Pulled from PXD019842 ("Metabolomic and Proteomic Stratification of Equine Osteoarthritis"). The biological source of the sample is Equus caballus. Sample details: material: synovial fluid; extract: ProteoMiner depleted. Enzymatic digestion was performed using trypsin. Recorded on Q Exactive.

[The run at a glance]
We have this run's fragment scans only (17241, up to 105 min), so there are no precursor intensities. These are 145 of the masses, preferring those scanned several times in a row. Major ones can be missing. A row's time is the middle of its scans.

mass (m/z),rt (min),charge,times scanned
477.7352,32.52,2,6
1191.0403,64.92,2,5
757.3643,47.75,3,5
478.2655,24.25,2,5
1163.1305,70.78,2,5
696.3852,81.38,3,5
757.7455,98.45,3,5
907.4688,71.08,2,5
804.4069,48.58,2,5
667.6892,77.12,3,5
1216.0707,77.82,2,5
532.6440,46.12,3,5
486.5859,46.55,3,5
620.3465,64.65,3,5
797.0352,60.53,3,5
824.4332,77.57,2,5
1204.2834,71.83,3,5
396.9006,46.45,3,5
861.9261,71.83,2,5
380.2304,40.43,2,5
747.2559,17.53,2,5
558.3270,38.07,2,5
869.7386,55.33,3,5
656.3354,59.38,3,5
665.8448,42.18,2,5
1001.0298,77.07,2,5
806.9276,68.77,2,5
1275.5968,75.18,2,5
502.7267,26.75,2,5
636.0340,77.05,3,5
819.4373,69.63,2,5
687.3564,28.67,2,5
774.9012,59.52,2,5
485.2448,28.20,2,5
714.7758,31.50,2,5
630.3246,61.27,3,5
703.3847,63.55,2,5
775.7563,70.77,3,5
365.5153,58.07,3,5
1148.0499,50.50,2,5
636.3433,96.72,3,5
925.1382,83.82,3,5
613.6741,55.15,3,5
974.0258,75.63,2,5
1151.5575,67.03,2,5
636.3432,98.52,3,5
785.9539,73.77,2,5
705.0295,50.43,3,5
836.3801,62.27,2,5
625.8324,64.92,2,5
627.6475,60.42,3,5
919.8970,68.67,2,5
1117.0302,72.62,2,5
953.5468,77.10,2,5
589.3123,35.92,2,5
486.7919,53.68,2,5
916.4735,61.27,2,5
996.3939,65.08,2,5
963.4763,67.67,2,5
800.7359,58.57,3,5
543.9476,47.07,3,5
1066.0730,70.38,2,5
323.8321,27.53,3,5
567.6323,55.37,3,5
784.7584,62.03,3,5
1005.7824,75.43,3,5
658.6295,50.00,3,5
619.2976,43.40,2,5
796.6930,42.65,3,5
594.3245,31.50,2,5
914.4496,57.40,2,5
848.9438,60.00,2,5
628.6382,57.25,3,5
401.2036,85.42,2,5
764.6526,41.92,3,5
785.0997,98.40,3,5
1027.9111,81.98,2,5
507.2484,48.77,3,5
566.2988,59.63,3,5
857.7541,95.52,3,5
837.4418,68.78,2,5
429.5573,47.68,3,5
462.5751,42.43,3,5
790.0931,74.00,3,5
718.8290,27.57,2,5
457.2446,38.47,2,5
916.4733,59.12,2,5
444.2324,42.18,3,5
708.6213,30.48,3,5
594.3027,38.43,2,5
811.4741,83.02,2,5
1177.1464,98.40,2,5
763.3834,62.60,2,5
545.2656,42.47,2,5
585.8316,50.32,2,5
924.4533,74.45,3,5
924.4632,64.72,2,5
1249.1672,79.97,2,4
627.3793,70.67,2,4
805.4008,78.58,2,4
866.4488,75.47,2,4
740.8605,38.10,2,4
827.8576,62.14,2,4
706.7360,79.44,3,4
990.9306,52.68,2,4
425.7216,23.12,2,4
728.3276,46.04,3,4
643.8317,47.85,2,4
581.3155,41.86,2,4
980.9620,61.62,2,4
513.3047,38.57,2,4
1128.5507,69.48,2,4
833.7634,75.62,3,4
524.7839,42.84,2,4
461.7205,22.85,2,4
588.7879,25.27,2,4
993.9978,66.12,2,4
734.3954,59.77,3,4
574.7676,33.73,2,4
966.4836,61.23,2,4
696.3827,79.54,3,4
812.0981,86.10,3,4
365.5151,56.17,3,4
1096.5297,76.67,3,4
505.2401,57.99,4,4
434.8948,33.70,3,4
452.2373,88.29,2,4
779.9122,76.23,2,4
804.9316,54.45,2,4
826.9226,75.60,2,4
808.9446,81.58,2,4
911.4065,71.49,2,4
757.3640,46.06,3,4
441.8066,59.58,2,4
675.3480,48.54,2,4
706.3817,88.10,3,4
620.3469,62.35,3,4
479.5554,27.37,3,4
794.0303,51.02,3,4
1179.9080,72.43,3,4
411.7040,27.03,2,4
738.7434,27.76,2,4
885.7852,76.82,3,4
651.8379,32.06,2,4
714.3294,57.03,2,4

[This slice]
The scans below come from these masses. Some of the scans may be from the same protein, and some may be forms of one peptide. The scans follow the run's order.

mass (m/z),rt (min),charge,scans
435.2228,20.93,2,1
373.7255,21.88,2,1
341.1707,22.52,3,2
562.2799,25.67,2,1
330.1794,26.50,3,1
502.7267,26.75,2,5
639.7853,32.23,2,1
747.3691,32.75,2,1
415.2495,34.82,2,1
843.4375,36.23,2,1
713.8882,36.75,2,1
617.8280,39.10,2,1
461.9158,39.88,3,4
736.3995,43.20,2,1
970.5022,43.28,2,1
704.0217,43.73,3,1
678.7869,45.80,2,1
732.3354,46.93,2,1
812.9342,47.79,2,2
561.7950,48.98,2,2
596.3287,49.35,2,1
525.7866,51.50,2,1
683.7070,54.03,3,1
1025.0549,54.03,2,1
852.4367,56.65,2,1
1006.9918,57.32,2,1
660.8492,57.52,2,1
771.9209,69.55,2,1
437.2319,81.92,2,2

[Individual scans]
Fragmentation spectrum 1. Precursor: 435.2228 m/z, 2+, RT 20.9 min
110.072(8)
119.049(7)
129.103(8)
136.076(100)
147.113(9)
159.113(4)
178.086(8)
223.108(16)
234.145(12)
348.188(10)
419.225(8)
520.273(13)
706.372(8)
Hits:
1. YSVTANSK, 99%
Assignments:
110.072(8) none
119.049(7) none
129.103(8) y1-H2O
136.076(100) immonium Y
147.113(9) y1
159.113(4) none
178.086(8) none
223.108(16) a2
234.145(12) y2
348.188(10) y3
419.225(8) y4
520.273(13) y5
706.372(8) y7

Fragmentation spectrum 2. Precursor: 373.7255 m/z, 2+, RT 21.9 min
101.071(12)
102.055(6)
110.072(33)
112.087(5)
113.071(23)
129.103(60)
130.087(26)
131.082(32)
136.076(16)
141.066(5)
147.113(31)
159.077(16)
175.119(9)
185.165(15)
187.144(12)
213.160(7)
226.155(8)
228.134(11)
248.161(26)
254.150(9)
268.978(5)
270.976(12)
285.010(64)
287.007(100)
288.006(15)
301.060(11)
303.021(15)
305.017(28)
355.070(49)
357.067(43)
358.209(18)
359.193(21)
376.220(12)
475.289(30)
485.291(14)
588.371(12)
Hits:
1. GTLVQTK, 90%
Assignments:
101.071(12) immonium Q
102.055(6) none
110.072(33) none
112.087(5) none
113.071(23) none
129.103(60) y1-H2O
130.087(26) y1-NH3
131.082(32) a2
136.076(16) none
141.066(5) b2-H2O
147.113(31) y1
159.077(16) b2
175.119(9) none
185.165(15) none
187.144(12) none
213.160(7) none
226.155(8) none
228.134(11) none
248.161(26) y2
254.150(9) b3-H2O
268.978(5) none
270.976(12) none
285.010(64) none
287.007(100) none
288.006(15) none
301.060(11) none
303.021(15) none
305.017(28) none
355.070(49) none
357.067(43) none
358.209(18) y3-H2O
359.193(21) y3-NH3
376.220(12) y3
475.289(30) y4
485.291(14) none
588.371(12) y5

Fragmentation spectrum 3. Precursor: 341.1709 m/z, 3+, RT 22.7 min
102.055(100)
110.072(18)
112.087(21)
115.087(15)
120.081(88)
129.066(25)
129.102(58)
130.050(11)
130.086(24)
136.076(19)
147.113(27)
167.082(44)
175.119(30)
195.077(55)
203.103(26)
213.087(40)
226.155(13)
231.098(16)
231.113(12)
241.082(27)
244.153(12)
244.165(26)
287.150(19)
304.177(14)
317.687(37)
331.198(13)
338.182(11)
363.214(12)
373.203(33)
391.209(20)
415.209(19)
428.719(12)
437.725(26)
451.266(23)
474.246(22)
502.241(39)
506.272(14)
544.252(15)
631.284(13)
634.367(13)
Hits:
1. EEEFRSPK, 99%
Assignments:
102.055(100) a1
110.072(18) none
112.087(21) immonium R-NH3
115.087(15) none
120.081(88) immonium F
129.066(25) none
129.102(58) y1-H2O
130.050(11) none
130.086(24) y1-NH3
136.076(19) none
147.113(27) y1
167.082(44) none
175.119(30) none
195.077(55) none
203.103(26) none
213.087(40) none
226.155(13) y2-H2O
231.098(16) a2
231.113(12) none
241.082(27) b2-H2O
244.153(12) y4^2
244.165(26) y2
287.150(19) none
304.177(14) int FR
317.687(37) y5^2
331.198(13) y3
338.182(11) none
363.214(12) none
373.203(33) y6-H2O^2
391.209(20) int FRS
415.209(19) none
428.719(12) none
437.725(26) y7-H2O^2
451.266(23) none
474.246(22) none
502.241(39) none
506.272(14) none
544.252(15) none
631.284(13) none
634.367(13) y5

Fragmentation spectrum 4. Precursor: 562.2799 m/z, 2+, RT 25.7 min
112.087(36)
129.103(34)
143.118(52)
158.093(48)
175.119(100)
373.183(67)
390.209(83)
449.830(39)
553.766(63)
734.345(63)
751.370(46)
Hits:
1. RTDFVDQSR, 90%
Assignments:
112.087(36) immonium R-NH3
129.103(34) none
143.118(52) none
158.093(48) y1-NH3
175.119(100) y1
373.183(67) b3
390.209(83) y3
449.830(39) none
553.766(63) precursor-NH3^2
734.345(63) b6
751.370(46) y6

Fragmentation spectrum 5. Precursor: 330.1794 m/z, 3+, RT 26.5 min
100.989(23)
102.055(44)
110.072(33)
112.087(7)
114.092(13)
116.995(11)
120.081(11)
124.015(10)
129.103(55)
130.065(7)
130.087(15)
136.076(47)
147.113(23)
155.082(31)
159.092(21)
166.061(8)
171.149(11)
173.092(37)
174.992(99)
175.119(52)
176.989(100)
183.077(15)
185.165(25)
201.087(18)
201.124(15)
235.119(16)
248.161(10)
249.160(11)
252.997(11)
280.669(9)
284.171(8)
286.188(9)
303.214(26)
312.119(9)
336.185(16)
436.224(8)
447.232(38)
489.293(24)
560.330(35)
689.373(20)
Hits:
1. VEAEAWKR, 99%
Assignments:
100.989(23) none
102.055(44) immonium E
110.072(33) none
112.087(7) immonium R-NH3
114.092(13) none
116.995(11) none
120.081(11) none
124.015(10) none
129.103(55) none
130.065(7) none
130.087(15) none
136.076(47) none
147.113(23) none
155.082(31) none
159.092(21) immonium W
166.061(8) none
171.149(11) none
173.092(37) none
174.992(99) none
175.119(52) y1
176.989(100) none
183.077(15) none
185.165(25) none
201.087(18) none
201.124(15) a2
235.119(16) none
248.161(10) none
249.160(11) none
252.997(11) none
280.669(9) y4^2
284.171(8) none
286.188(9) y2-NH3
303.214(26) y2
312.119(9) none
336.185(16) y5-H2O^2
436.224(8) y7-H2O^2
447.232(38) none
489.293(24) y3
560.330(35) y4
689.373(20) y5

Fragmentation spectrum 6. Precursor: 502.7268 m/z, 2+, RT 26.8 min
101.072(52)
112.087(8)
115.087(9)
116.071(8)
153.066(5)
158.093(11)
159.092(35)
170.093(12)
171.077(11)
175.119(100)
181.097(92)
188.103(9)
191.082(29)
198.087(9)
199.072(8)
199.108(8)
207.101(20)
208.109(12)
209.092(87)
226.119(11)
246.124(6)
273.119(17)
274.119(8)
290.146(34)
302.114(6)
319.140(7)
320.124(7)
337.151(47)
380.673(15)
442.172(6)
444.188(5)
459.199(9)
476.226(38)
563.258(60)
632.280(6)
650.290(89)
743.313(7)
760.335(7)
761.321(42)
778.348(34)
Hits: no confident match

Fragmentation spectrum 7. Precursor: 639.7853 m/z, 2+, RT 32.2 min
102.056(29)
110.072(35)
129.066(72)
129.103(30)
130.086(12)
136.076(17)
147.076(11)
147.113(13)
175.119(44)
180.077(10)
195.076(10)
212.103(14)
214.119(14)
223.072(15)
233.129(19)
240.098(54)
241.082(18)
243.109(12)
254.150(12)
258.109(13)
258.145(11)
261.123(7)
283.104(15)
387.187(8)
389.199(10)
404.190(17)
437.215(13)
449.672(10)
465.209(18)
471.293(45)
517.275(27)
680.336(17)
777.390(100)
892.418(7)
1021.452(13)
Hits:
1. EQEDPYLNDR, 99%
Assignments:
102.056(29) a1
110.072(35) none
129.066(72) none
129.103(30) none
130.086(12) none
136.076(17) immonium Y
147.076(11) none
147.113(13) none
175.119(44) y1
180.077(10) none
195.076(10) none
212.103(14) none
214.119(14) none
223.072(15) none
233.129(19) int PY-CO
240.098(54) b2-H2O
241.082(18) b2-NH3
243.109(12) none
254.150(12) none
258.109(13) b2
258.145(11) none
261.123(7) int PY
283.104(15) none
387.187(8) none
389.199(10) y6^2
404.190(17) y3
437.215(13) none
449.672(10) none
465.209(18) none
471.293(45) none
517.275(27) y4
680.336(17) y5
777.390(100) y6
892.418(7) y7
1021.452(13) y8

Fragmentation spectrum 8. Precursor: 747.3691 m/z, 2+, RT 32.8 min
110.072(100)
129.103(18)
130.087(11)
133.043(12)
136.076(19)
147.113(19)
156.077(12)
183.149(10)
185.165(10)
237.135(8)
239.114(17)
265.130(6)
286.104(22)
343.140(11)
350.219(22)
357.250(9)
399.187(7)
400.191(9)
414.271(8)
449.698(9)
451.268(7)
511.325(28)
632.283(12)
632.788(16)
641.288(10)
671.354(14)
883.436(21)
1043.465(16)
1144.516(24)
Hits:
1. IVHTC(cam)PDC(cam)PGPIK, 99%
Assignments:
110.072(100) immonium H
129.103(18) y1-H2O
130.087(11) y1-NH3
133.043(12) immonium C(cam)
136.076(19) none
147.113(19) y1
156.077(12) none
183.149(10) none
185.165(10) a2
237.135(8) int VH
239.114(17) int HT
265.130(6) none
286.104(22) none
343.140(11) none
350.219(22) b3
357.250(9) y3
399.187(7) none
400.191(9) none
414.271(8) y4
449.698(9) none
451.268(7) b4
511.325(28) y5
632.283(12) y11-H2O^2
632.788(16) y11-H2O^2 iso1
641.288(10) y11^2
671.354(14) y6
883.436(21) y8
1043.465(16) y9
1144.516(24) y10

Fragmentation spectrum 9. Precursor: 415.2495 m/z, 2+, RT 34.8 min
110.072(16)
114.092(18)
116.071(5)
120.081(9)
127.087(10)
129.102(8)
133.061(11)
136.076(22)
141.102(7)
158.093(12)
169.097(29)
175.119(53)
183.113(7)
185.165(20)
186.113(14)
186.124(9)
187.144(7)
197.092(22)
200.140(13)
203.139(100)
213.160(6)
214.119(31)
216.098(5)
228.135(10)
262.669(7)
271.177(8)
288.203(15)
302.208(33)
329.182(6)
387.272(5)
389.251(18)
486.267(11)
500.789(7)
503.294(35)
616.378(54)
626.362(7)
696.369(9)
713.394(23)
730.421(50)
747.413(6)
Hits:
1. VNLNTLR, 99%
Assignments:
110.072(16) none
114.092(18) none
116.071(5) none
120.081(9) none
127.087(10) none
129.102(8) none
133.061(11) none
136.076(22) none
141.102(7) none
158.093(12) y1-NH3
169.097(29) none
175.119(53) y1
183.113(7) none
185.165(20) none
186.113(14) none
186.124(9) a2
187.144(7) none
197.092(22) b2-NH3
200.140(13) int NL-CO
203.139(100) none
213.160(6) none
214.119(31) b2
216.098(5) int NT
228.135(10) int NL
262.669(7) none
271.177(8) y2-NH3
288.203(15) y2
302.208(33) none
329.182(6) int LNT
387.272(5) none
389.251(18) y3
486.267(11) y4-NH3
500.789(7) none
503.294(35) y4
616.378(54) y5
626.362(7) none
696.369(9) none
713.394(23) y6-NH3
730.421(50) y6
747.413(6) none

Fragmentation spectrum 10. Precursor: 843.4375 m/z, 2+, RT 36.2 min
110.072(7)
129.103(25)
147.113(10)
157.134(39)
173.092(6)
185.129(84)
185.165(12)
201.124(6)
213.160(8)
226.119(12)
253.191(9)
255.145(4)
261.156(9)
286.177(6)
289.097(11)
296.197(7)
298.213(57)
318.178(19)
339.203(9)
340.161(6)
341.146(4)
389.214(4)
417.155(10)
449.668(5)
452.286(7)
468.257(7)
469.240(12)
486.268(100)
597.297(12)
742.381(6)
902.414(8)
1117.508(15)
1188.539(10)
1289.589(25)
Hits:
1. ALLVTASQC(cam)QQPAGNK, 99%
Assignments:
110.072(7) none
129.103(25) y1-H2O
147.113(10) y1
157.134(39) a2
173.092(6) int TA
185.129(84) b2
185.165(12) int LV-CO
201.124(6) int VT
213.160(8) int LV
226.119(12) int QP
253.191(9) none
255.145(4) none
261.156(9) y2
286.177(6) none
289.097(11) int QC(cam)
296.197(7) none
298.213(57) b3
318.178(19) y3
339.203(9) none
340.161(6) int PAGN
341.146(4) none
389.214(4) y4
417.155(10) int QC(cam)Q
449.668(5) none
452.286(7) none
468.257(7) none
469.240(12) y5-NH3
486.268(100) y5
597.297(12) y6-NH3
742.381(6) y7
902.414(8) y8
1117.508(15) y10
1188.539(10) y11
1289.589(25) y12

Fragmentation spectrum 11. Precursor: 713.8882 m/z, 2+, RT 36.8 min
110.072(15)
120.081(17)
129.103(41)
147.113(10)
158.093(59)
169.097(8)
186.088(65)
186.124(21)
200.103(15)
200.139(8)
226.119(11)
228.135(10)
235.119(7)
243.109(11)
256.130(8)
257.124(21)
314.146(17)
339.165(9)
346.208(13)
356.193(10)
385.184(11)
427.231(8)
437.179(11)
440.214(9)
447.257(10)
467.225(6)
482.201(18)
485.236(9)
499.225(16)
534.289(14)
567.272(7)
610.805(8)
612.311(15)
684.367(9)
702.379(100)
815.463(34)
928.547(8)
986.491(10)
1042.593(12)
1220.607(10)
Hits:
1. (cam)-GAAQNIIPASTGAAK, 70%
2. another sequence or form, 30%
Assignments:
110.072(15) none
120.081(17) none
129.103(41) y1-H2O
147.113(10) y1
158.093(59) a2
169.097(8) int PA
186.088(65) b2
186.124(21) none
200.103(15) int AQ
200.139(8) y2-H2O
226.119(11) none
228.135(10) int NI
235.119(7) none
243.109(11) int QN
256.130(8) int PAS
257.124(21) b3
314.146(17) int AQN
339.165(9) none
346.208(13) y4
356.193(10) int QNI
385.184(11) b4
427.231(8) int AQNI
437.179(11) none
440.214(9) none
447.257(10) y5
467.225(6) none
482.201(18) b5-NH3
485.236(9) int PASTGA
499.225(16) b5
534.289(14) y6
567.272(7) none
610.805(8) none
612.311(15) b6
684.367(9) y8-H2O
702.379(100) y8
815.463(34) y9
928.547(8) y10
986.491(10) none
1042.593(12) y11
1220.607(10) none

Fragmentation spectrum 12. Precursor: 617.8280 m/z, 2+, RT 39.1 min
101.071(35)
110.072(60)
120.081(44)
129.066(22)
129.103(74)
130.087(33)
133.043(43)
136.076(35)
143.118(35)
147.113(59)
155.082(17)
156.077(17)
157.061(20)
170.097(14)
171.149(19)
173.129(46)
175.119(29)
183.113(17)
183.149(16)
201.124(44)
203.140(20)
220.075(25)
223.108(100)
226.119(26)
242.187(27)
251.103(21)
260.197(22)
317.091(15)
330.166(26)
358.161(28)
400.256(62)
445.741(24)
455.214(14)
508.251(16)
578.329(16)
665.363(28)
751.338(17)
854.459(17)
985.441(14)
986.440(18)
Hits:
1. LSSGPQSGNFLK, 99%
Assignments:
101.071(35) immonium Q
110.072(60) none
120.081(44) immonium F
129.066(22) none
129.103(74) y1-H2O
130.087(33) y1-NH3
133.043(43) none
136.076(35) none
143.118(35) none
147.113(59) y1
155.082(17) none
156.077(17) none
157.061(20) none
170.097(14) none
171.149(19) none
173.129(46) a2
175.119(29) none
183.113(17) b2-H2O
183.149(16) none
201.124(44) b2
203.140(20) none
220.075(25) none
223.108(100) none
226.119(26) none
242.187(27) y2-H2O
251.103(21) none
260.197(22) y2
317.091(15) none
330.166(26) none
358.161(28) none
400.256(62) none
445.741(24) y8^2
455.214(14) none
508.251(16) none
578.329(16) y5
665.363(28) y6
751.338(17) none
854.459(17) none
985.441(14) none
986.440(18) none

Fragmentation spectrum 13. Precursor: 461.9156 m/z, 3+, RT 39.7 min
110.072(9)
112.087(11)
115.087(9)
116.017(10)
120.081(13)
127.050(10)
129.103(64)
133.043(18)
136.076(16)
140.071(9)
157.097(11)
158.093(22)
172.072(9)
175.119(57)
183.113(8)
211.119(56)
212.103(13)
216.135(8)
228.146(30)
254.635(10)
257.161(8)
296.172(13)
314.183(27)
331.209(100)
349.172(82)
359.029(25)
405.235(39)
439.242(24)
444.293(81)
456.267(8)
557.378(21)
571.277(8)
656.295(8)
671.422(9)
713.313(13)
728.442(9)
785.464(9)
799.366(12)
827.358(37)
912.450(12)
Hits:
1. ARPNC(cam)GGNLLGVR, 99%
Assignments:
110.072(9) none
112.087(11) immonium R-NH3
115.087(9) none
116.017(10) none
120.081(13) none
127.050(10) none
129.103(64) int GV-CO
133.043(18) immonium C(cam)
136.076(16) none
140.071(9) none
157.097(11) int GV
158.093(22) y1-NH3
172.072(9) int GN
175.119(57) y1
183.113(8) none
211.119(56) b2-NH3
212.103(13) int PN
216.135(8) none
228.146(30) b2
254.635(10) none
257.161(8) y2-NH3
296.172(13) none
314.183(27) y3-NH3
331.209(100) y3
349.172(82) none
359.029(25) none
405.235(39) none
439.242(24) b4
444.293(81) y4
456.267(8) none
557.378(21) y5
571.277(8) none
656.295(8) b6
671.422(9) y6
713.313(13) b7
728.442(9) y7
785.464(9) y8
799.366(12) a8
827.358(37) b8
912.450(12) none

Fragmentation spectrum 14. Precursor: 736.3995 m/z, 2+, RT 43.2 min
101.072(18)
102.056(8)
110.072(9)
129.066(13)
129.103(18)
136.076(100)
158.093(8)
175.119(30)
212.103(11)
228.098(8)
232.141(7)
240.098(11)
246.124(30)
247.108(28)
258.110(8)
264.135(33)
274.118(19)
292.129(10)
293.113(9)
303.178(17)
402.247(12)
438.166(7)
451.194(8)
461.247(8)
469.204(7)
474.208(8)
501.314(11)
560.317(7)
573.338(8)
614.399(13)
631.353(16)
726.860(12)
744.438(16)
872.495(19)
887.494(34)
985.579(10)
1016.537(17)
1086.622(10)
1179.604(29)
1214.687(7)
Hits:
1. EQQTLQIAVATGGR, 99%
Assignments:
101.072(18) immonium Q
102.056(8) a1
110.072(9) none
129.066(13) none
129.103(18) none
136.076(100) none
158.093(8) y1-NH3
175.119(30) y1
212.103(11) none
228.098(8) none
232.141(7) y2
240.098(11) b2-H2O
246.124(30) none
247.108(28) none
258.110(8) b2
264.135(33) none
274.118(19) none
292.129(10) none
293.113(9) none
303.178(17) none
402.247(12) none
438.166(7) none
451.194(8) none
461.247(8) y5
469.204(7) b4-H2O
474.208(8) none
501.314(11) none
560.317(7) y6
573.338(8) none
614.399(13) none
631.353(16) y7
726.860(12) none
744.438(16) y8
872.495(19) y9
887.494(34) none
985.579(10) y10
1016.537(17) none
1086.622(10) y11
1179.604(29) none
1214.687(7) y12
Looks chimeric with: QYYEGSEIVVAGR [z=2] - b2 292.129, y3 303.178, y4 402.247, y5 501.314, y6 614.399, y9 887.494, y10 1016.537, y11 1179.604

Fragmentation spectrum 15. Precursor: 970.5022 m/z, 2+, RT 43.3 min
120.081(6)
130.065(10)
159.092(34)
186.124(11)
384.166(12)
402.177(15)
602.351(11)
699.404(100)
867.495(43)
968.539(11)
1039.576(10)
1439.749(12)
Hits:
1. WTNVGTGNAATPAPPSTGLK, 90%
Assignments:
120.081(6) none
130.065(10) none
159.092(34) immonium W
186.124(11) none
384.166(12) b3-H2O
402.177(15) b3
602.351(11) y6
699.404(100) y7
867.495(43) y9
968.539(11) y10
1039.576(10) y11
1439.749(12) y16

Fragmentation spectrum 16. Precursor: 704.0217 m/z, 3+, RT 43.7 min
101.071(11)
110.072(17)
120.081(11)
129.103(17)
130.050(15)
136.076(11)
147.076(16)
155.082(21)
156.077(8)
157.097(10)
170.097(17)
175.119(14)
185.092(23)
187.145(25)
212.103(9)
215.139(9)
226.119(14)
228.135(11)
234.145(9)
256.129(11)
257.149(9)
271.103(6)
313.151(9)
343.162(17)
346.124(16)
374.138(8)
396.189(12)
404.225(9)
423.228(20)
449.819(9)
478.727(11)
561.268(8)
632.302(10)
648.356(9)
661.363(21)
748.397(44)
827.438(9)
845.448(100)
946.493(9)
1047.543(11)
Hits:
1. PGASTFAASTTATTPSGSLTGAR, 99%
Assignments:
101.071(11) none
110.072(17) none
120.081(11) immonium F
129.103(17) none
130.050(15) none
136.076(11) none
147.076(16) none
155.082(21) b2
156.077(8) none
157.097(10) int PS-CO
170.097(17) none
175.119(14) y1
185.092(23) int PS
187.145(25) int LT-CO
212.103(9) none
215.139(9) int LT
226.119(14) b3
228.135(11) none
234.145(9) none
256.129(11) none
257.149(9) none
271.103(6) none
313.151(9) b4
343.162(17) int TPSG
346.124(16) none
374.138(8) none
396.189(12) b5-H2O
404.225(9) y4
423.228(20) y9^2
449.819(9) none
478.727(11) none
561.268(8) b6
632.302(10) b7
648.356(9) none
661.363(21) y7
748.397(44) y8
827.438(9) y9-H2O
845.448(100) y9
946.493(9) y10
1047.543(11) y11

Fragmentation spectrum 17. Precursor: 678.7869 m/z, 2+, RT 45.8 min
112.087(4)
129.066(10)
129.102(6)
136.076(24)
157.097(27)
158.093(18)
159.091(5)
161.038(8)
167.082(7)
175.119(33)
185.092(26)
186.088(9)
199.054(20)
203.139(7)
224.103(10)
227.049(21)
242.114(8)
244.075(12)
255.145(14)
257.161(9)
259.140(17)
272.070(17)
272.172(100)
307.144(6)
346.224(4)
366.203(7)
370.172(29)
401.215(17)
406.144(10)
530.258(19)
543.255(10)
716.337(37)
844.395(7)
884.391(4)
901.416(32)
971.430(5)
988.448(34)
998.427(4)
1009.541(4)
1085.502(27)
Hits:
1. C(cam)Q(-nh3)PSGQWEEPR, 90%
Assignments:
112.087(4) immonium R-NH3
129.066(10) none
129.102(6) none
136.076(24) none
157.097(27) int PS-CO
158.093(18) y1-NH3
159.091(5) immonium W
161.038(8) none
167.082(7) int PS-H2O
175.119(33) y1
185.092(26) int PS
186.088(9) int GQ
199.054(20) none
203.139(7) none
224.103(10) int PSG-H2O
227.049(21) none
242.114(8) int PSG
244.075(12) a2
255.145(14) y2-NH3
257.161(9) none
259.140(17) none
272.070(17) b2
272.172(100) y2
307.144(6) none
346.224(4) none
366.203(7) none
370.172(29) int PSGQ
401.215(17) y3
406.144(10) none
530.258(19) y4
543.255(10) y9^2
716.337(37) y5
844.395(7) y6
884.391(4) y7-NH3
901.416(32) y7
971.430(5) y8-NH3
988.448(34) y8
998.427(4) none
1009.541(4) none
1085.502(27) y9

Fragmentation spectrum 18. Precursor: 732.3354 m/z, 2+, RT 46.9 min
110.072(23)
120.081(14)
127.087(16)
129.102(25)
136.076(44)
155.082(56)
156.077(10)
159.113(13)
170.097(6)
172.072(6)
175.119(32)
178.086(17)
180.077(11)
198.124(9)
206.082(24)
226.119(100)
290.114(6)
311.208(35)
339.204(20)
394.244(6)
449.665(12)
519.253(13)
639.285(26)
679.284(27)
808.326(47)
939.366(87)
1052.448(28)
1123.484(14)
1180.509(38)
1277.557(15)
Hits:
1. VSPGAIMEC(cam)ATGDR, 99%
Assignments:
110.072(23) none
120.081(14) none
127.087(16) int PG-CO
129.102(25) none
136.076(44) none
155.082(56) int PG
156.077(10) none
159.113(13) a2
170.097(6) none
172.072(6) none
175.119(32) y1
178.086(17) none
180.077(11) none
198.124(9) none
206.082(24) none
226.119(100) int PGA
290.114(6) none
311.208(35) none
339.204(20) int PGAI
394.244(6) none
449.665(12) none
519.253(13) y5
639.285(26) y12^2
679.284(27) y6
808.326(47) y7
939.366(87) y8
1052.448(28) y9
1123.484(14) y10
1180.509(38) y11
1277.557(15) y12

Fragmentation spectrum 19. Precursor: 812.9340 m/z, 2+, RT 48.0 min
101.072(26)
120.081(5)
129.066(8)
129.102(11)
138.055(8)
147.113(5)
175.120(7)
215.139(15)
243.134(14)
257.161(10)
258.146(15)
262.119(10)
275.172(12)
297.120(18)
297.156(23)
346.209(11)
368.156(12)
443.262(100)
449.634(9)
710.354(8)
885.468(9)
Hits:
1. LEQGQAIDDLVPAQK, 90%
Assignments:
101.072(26) immonium Q
120.081(5) none
129.066(8) none
129.102(11) y1-H2O
138.055(8) none
147.113(5) y1
175.120(7) none
215.139(15) a2
243.134(14) b2
257.161(10) y2-H2O
258.146(15) y2-NH3
262.119(10) none
275.172(12) y2
297.120(18) none
297.156(23) int PAQ
346.209(11) y3
368.156(12) none
443.262(100) y4
449.634(9) none
710.354(8) none
885.468(9) y8

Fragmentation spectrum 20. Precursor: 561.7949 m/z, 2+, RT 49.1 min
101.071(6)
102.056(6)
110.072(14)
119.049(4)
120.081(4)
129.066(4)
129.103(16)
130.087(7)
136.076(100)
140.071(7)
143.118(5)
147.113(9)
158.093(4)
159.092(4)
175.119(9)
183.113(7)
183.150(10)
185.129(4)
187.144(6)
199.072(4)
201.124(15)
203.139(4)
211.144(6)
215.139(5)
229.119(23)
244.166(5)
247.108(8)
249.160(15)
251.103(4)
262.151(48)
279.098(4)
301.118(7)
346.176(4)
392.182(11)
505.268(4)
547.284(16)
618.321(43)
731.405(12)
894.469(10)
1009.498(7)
Hits:
1. IDYIAGLDSR, 99%
Assignments:
101.071(6) int AG-CO
102.056(6) none
110.072(14) none
119.049(4) none
120.081(4) none
129.066(4) int AG
129.103(16) none
130.087(7) none
136.076(100) immonium Y
140.071(7) none
143.118(5) none
147.113(9) none
158.093(4) y1-NH3
159.092(4) none
175.119(9) y1
183.113(7) none
183.150(10) none
185.129(4) int IA
187.144(6) none
199.072(4) none
201.124(15) a2
203.139(4) none
211.144(6) none
215.139(5) none
229.119(23) b2
244.166(5) none
247.108(8) none
249.160(15) none
251.103(4) int DY-CO
262.151(48) y2
279.098(4) int DY
301.118(7) none
346.176(4) none
392.182(11) b3
505.268(4) b4
547.284(16) y5
618.321(43) y6
731.405(12) y7
894.469(10) y8
1009.498(7) y9

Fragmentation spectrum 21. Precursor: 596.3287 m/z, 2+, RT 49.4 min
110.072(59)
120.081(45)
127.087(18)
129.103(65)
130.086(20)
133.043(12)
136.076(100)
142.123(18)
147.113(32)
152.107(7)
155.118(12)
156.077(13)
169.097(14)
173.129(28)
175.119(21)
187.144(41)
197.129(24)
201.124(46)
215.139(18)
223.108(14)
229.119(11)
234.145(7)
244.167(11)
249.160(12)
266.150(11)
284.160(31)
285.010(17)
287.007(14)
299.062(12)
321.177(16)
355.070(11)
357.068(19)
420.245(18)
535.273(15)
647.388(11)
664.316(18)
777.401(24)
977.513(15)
Hits:
1. LTSLLEDVSSK, 99%
Assignments:
110.072(59) none
120.081(45) none
127.087(18) none
129.103(65) y1-H2O
130.086(20) y1-NH3
133.043(12) none
136.076(100) none
142.123(18) none
147.113(32) y1
152.107(7) none
155.118(12) none
156.077(13) none
169.097(14) none
173.129(28) none
175.119(21) none
187.144(41) a2
197.129(24) b2-H2O
201.124(46) none
215.139(18) b2
223.108(14) none
229.119(11) none
234.145(7) y2
244.167(11) none
249.160(12) none
266.150(11) none
284.160(31) b3-H2O
285.010(17) none
287.007(14) none
299.062(12) none
321.177(16) y3
355.070(11) none
357.068(19) none
420.245(18) y4
535.273(15) y5
647.388(11) none
664.316(18) y6
777.401(24) y7
977.513(15) y9

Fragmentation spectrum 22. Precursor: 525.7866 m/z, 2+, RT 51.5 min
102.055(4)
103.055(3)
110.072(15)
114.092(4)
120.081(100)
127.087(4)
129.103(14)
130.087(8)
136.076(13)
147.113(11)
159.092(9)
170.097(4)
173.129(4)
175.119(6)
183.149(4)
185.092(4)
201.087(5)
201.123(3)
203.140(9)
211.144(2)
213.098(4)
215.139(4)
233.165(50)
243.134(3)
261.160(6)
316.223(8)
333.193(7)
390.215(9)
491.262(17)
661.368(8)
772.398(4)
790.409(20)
Hits:
1. FIEAVTGWK, 99%
Assignments:
102.055(4) immonium E
103.055(3) none
110.072(15) none
114.092(4) none
120.081(100) immonium F
127.087(4) none
129.103(14) y1-H2O
130.087(8) y1-NH3
136.076(13) none
147.113(11) y1
159.092(9) immonium W
170.097(4) none
173.129(4) int VT-CO
175.119(6) none
183.149(4) none
185.092(4) none
201.087(5) int EA
201.123(3) int VT
203.140(9) none
211.144(2) none
213.098(4) none
215.139(4) int IE-CO
233.165(50) a2
243.134(3) int IE
261.160(6) b2
316.223(8) none
333.193(7) y2
390.215(9) y3
491.262(17) y4
661.368(8) none
772.398(4) y7-H2O
790.409(20) y7

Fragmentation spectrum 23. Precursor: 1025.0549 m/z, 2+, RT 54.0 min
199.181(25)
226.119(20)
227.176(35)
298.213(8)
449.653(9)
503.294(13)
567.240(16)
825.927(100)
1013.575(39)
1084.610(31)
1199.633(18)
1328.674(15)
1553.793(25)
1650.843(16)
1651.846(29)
Hits:
1. ILATPPQEDAPSVNITNIR, 99%
Assignments:
199.181(25) a2
226.119(20) int PQ
227.176(35) b2
298.213(8) b3
449.653(9) none
503.294(13) y4
567.240(16) int PPQED
825.927(100) y15^2
1013.575(39) y9
1084.610(31) y10
1199.633(18) y11
1328.674(15) y12
1553.793(25) y14
1650.843(16) y15
1651.846(29) y15 iso1

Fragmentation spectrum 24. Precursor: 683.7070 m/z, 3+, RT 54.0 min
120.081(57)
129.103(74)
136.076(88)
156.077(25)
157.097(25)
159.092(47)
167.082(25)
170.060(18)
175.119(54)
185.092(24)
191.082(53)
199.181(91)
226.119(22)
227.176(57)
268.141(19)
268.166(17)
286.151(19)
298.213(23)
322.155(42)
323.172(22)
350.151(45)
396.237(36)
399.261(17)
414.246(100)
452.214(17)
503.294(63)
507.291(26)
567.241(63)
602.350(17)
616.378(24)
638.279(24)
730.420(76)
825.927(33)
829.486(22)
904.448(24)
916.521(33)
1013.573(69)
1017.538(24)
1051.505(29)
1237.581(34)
Same neutral mass as scan 23, in a different charge state and at about the same time. Shared peaks include scan 23's b2, b3, y4, y9 and y15^2.
Hits:
1. ILATPPQEDAPSVNITNIR, 99%
Assignments:
120.081(57) none
129.103(74) none
136.076(88) none
156.077(25) none
157.097(25) none
159.092(47) none
167.082(25) none
170.060(18) none
175.119(54) y1
185.092(24) none
191.082(53) none
199.181(91) a2
226.119(22) none
227.176(57) b2
268.141(19) none
268.166(17) none
286.151(19) none
298.213(23) b3
322.155(42) none
323.172(22) int PPQ
350.151(45) none
396.237(36) none
399.261(17) b4
414.246(100) none
452.214(17) int PPQE
503.294(63) y4
507.291(26) y9^2
567.241(63) int PPQED
602.350(17) none
616.378(24) y5
638.279(24) int PPQEDA
730.420(76) y6
825.927(33) y15^2
829.486(22) y7
904.448(24) none
916.521(33) y8
1013.573(69) y9
1017.538(24) none
1051.505(29) none
1237.581(34) none

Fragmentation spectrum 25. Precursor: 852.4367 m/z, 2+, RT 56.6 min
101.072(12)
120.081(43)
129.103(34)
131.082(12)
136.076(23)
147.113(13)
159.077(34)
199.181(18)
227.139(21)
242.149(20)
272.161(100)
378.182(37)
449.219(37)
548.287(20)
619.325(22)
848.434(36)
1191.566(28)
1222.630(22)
Hits:
1. SALLQDDITQAVAC(cam)AK, 99%
Assignments:
101.072(12) immonium Q
120.081(43) none
129.103(34) y1-H2O
131.082(12) a2
136.076(23) none
147.113(13) y1
159.077(34) b2
199.181(18) none
227.139(21) none
242.149(20) int LQ
272.161(100) b3
378.182(37) y3
449.219(37) y4
548.287(20) y5
619.325(22) y6
848.434(36) y8
1191.566(28) y11
1222.630(22) none

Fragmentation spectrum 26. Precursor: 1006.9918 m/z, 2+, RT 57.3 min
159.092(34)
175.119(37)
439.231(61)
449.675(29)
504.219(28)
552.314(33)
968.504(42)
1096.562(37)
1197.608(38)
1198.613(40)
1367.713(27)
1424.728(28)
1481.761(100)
Hits:
1. GGSSGWGGGLTQSESIITYR, 90%
Assignments:
159.092(34) immonium W
175.119(37) y1
439.231(61) y3
449.675(29) none
504.219(28) none
552.314(33) y4
968.504(42) y8
1096.562(37) y9
1197.608(38) y10
1198.613(40) y10 iso1
1367.713(27) y12
1424.728(28) y13
1481.761(100) y14

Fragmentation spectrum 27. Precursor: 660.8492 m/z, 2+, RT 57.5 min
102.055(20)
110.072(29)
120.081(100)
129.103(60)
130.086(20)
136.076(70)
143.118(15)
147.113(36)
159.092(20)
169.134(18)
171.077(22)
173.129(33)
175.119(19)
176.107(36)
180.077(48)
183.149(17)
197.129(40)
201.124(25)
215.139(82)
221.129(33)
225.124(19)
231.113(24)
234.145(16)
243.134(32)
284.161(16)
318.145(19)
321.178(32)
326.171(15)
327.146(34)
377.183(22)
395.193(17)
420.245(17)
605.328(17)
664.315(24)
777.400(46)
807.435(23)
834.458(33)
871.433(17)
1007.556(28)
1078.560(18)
Relative to scan 21, this peptide measures about 129.04 Da heavier. Recurring here: scan 21's y1, y2, y3, y4, y6 and y7.
Hits:
1. ELTSLLEDVSSK, 99%
Assignments:
102.055(20) a1
110.072(29) none
120.081(100) none
129.103(60) y1-H2O
130.086(20) y1-NH3
136.076(70) none
143.118(15) none
147.113(36) y1
159.092(20) none
169.134(18) none
171.077(22) none
173.129(33) none
175.119(19) none
176.107(36) none
180.077(48) none
183.149(17) none
197.129(40) none
201.124(25) none
215.139(82) a2
221.129(33) none
225.124(19) b2-H2O
231.113(24) none
234.145(16) y2
243.134(32) b2
284.161(16) none
318.145(19) none
321.178(32) y3
326.171(15) b3-H2O
327.146(34) none
377.183(22) none
395.193(17) none
420.245(17) y4
605.328(17) none
664.315(24) y6
777.400(46) y7
807.435(23) none
834.458(33) none
871.433(17) none
1007.556(28) none
1078.560(18) y10

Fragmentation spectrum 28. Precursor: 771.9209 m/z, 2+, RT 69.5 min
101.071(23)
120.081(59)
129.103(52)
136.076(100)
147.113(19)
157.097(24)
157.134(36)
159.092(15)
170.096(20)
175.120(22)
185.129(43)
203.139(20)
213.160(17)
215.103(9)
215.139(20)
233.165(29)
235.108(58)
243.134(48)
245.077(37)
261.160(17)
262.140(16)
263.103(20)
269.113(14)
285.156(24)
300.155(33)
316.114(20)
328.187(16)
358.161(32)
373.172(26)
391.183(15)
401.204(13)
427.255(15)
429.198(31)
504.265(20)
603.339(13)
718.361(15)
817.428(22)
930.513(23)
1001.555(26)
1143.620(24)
Hits:
1. LADELALVDVIEDK, 80%
2. LADELALVDVLEDK, 20%
I/L variants: identical fragment masses.
Assignments for the first candidate:
101.071(23) none
120.081(59) none
129.103(52) y1-H2O
136.076(100) none
147.113(19) y1
157.097(24) none
157.134(36) a2
159.092(15) none
170.096(20) none
175.120(22) none
185.129(43) b2
203.139(20) none
213.160(17) none
215.103(9) none
215.139(20) none
233.165(29) none
235.108(58) none
243.134(48) none
245.077(37) none
261.160(17) none
262.140(16) y2
263.103(20) none
269.113(14) none
285.156(24) none
300.155(33) b3
316.114(20) int ADE
328.187(16) int LVD
358.161(32) int DEL
373.172(26) y3-H2O
391.183(15) y3
401.204(13) a4
427.255(15) int ELAL
429.198(31) b4
504.265(20) y4
603.339(13) y5
718.361(15) y6
817.428(22) y7
930.513(23) y8
1001.555(26) y9
1143.620(24) none

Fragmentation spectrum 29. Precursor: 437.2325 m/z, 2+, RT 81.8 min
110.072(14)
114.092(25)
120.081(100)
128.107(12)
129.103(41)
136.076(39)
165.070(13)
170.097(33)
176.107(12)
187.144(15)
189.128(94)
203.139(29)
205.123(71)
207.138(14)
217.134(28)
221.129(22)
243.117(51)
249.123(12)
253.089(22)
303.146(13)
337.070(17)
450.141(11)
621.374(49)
Hits: unknown

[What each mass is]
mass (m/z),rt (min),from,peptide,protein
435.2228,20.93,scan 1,YSVTANSK,LDHB
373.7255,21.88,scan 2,GTLVQTK,H1-2
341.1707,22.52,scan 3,EEEFRSPK,ITIH4
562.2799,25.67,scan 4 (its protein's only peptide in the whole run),RTDFVDQSR,SNED1 (rests on one peptide)
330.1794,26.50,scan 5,VEAEAWKR,Ig-like domain-containing protein (H9GZV1)
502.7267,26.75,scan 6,unlabelled,-
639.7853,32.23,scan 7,EQEDPYLNDR,FBLN1
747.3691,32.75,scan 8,IVHTC(cam)PDC(cam)PGPIK,FETUB
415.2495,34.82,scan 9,VNLNTLR,Butyrophilin subfamily 1 member A1-like (A0A5F5PI45)
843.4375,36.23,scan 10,ALLVTASQC(cam)QQPAGNK,Adenylyl cyclase-associated protein (A0A9L0R5P4)
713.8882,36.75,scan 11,(cam)-GAAQNIIPASTGAAK (uncertain),"GAPDH, if the peptide is right"
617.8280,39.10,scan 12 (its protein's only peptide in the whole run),LSSGPQSGNFLK,CASP1 (rests on one peptide)
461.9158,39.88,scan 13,ARPNC(cam)GGNLLGVR,ACAN
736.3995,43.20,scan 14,EQQTLQIAVATGGR,HK3
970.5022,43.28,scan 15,WTNVGTGNAATPAPPSTGLK,APBB1IP
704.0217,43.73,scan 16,PGASTFAASTTATTPSGSLTGAR,CORO1B
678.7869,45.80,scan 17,C(cam)Q(-nh3)PSGQWEEPR,ACAN
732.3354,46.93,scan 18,VSPGAIMEC(cam)ATGDR,IFI30
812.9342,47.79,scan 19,LEQGQAIDDLVPAQK,CKB
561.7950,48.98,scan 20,IDYIAGLDSR,APRT
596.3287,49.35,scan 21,LTSLLEDVSSK,AFM
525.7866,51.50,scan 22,FIEAVTGWK,AGT
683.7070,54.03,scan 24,ILATPPQEDAPSVNITNIR,TKT
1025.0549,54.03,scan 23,ILATPPQEDAPSVNITNIR,TKT
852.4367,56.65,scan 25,SALLQDDITQAVAC(cam)AK,LYZ
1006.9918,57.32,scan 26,GGSSGWGGGLTQSESIITYR,C8A
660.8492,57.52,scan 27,ELTSLLEDVSSK,AFM
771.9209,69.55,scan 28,LADELALVDVIEDK (I or L uncertain),LDHA
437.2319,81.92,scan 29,unlabelled,-

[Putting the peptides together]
- Scans 13 and 17: 2 peptides of Aggrecan core protein (ACAN, F7C3C6). These scans cover residues 314-326 and 2625-2635 of its 2665 residues.
- Scans 21 and 27: 2 peptides of Afamin (AFM, F7B3I5). These scans cover residues 254-265 of its 604 residues.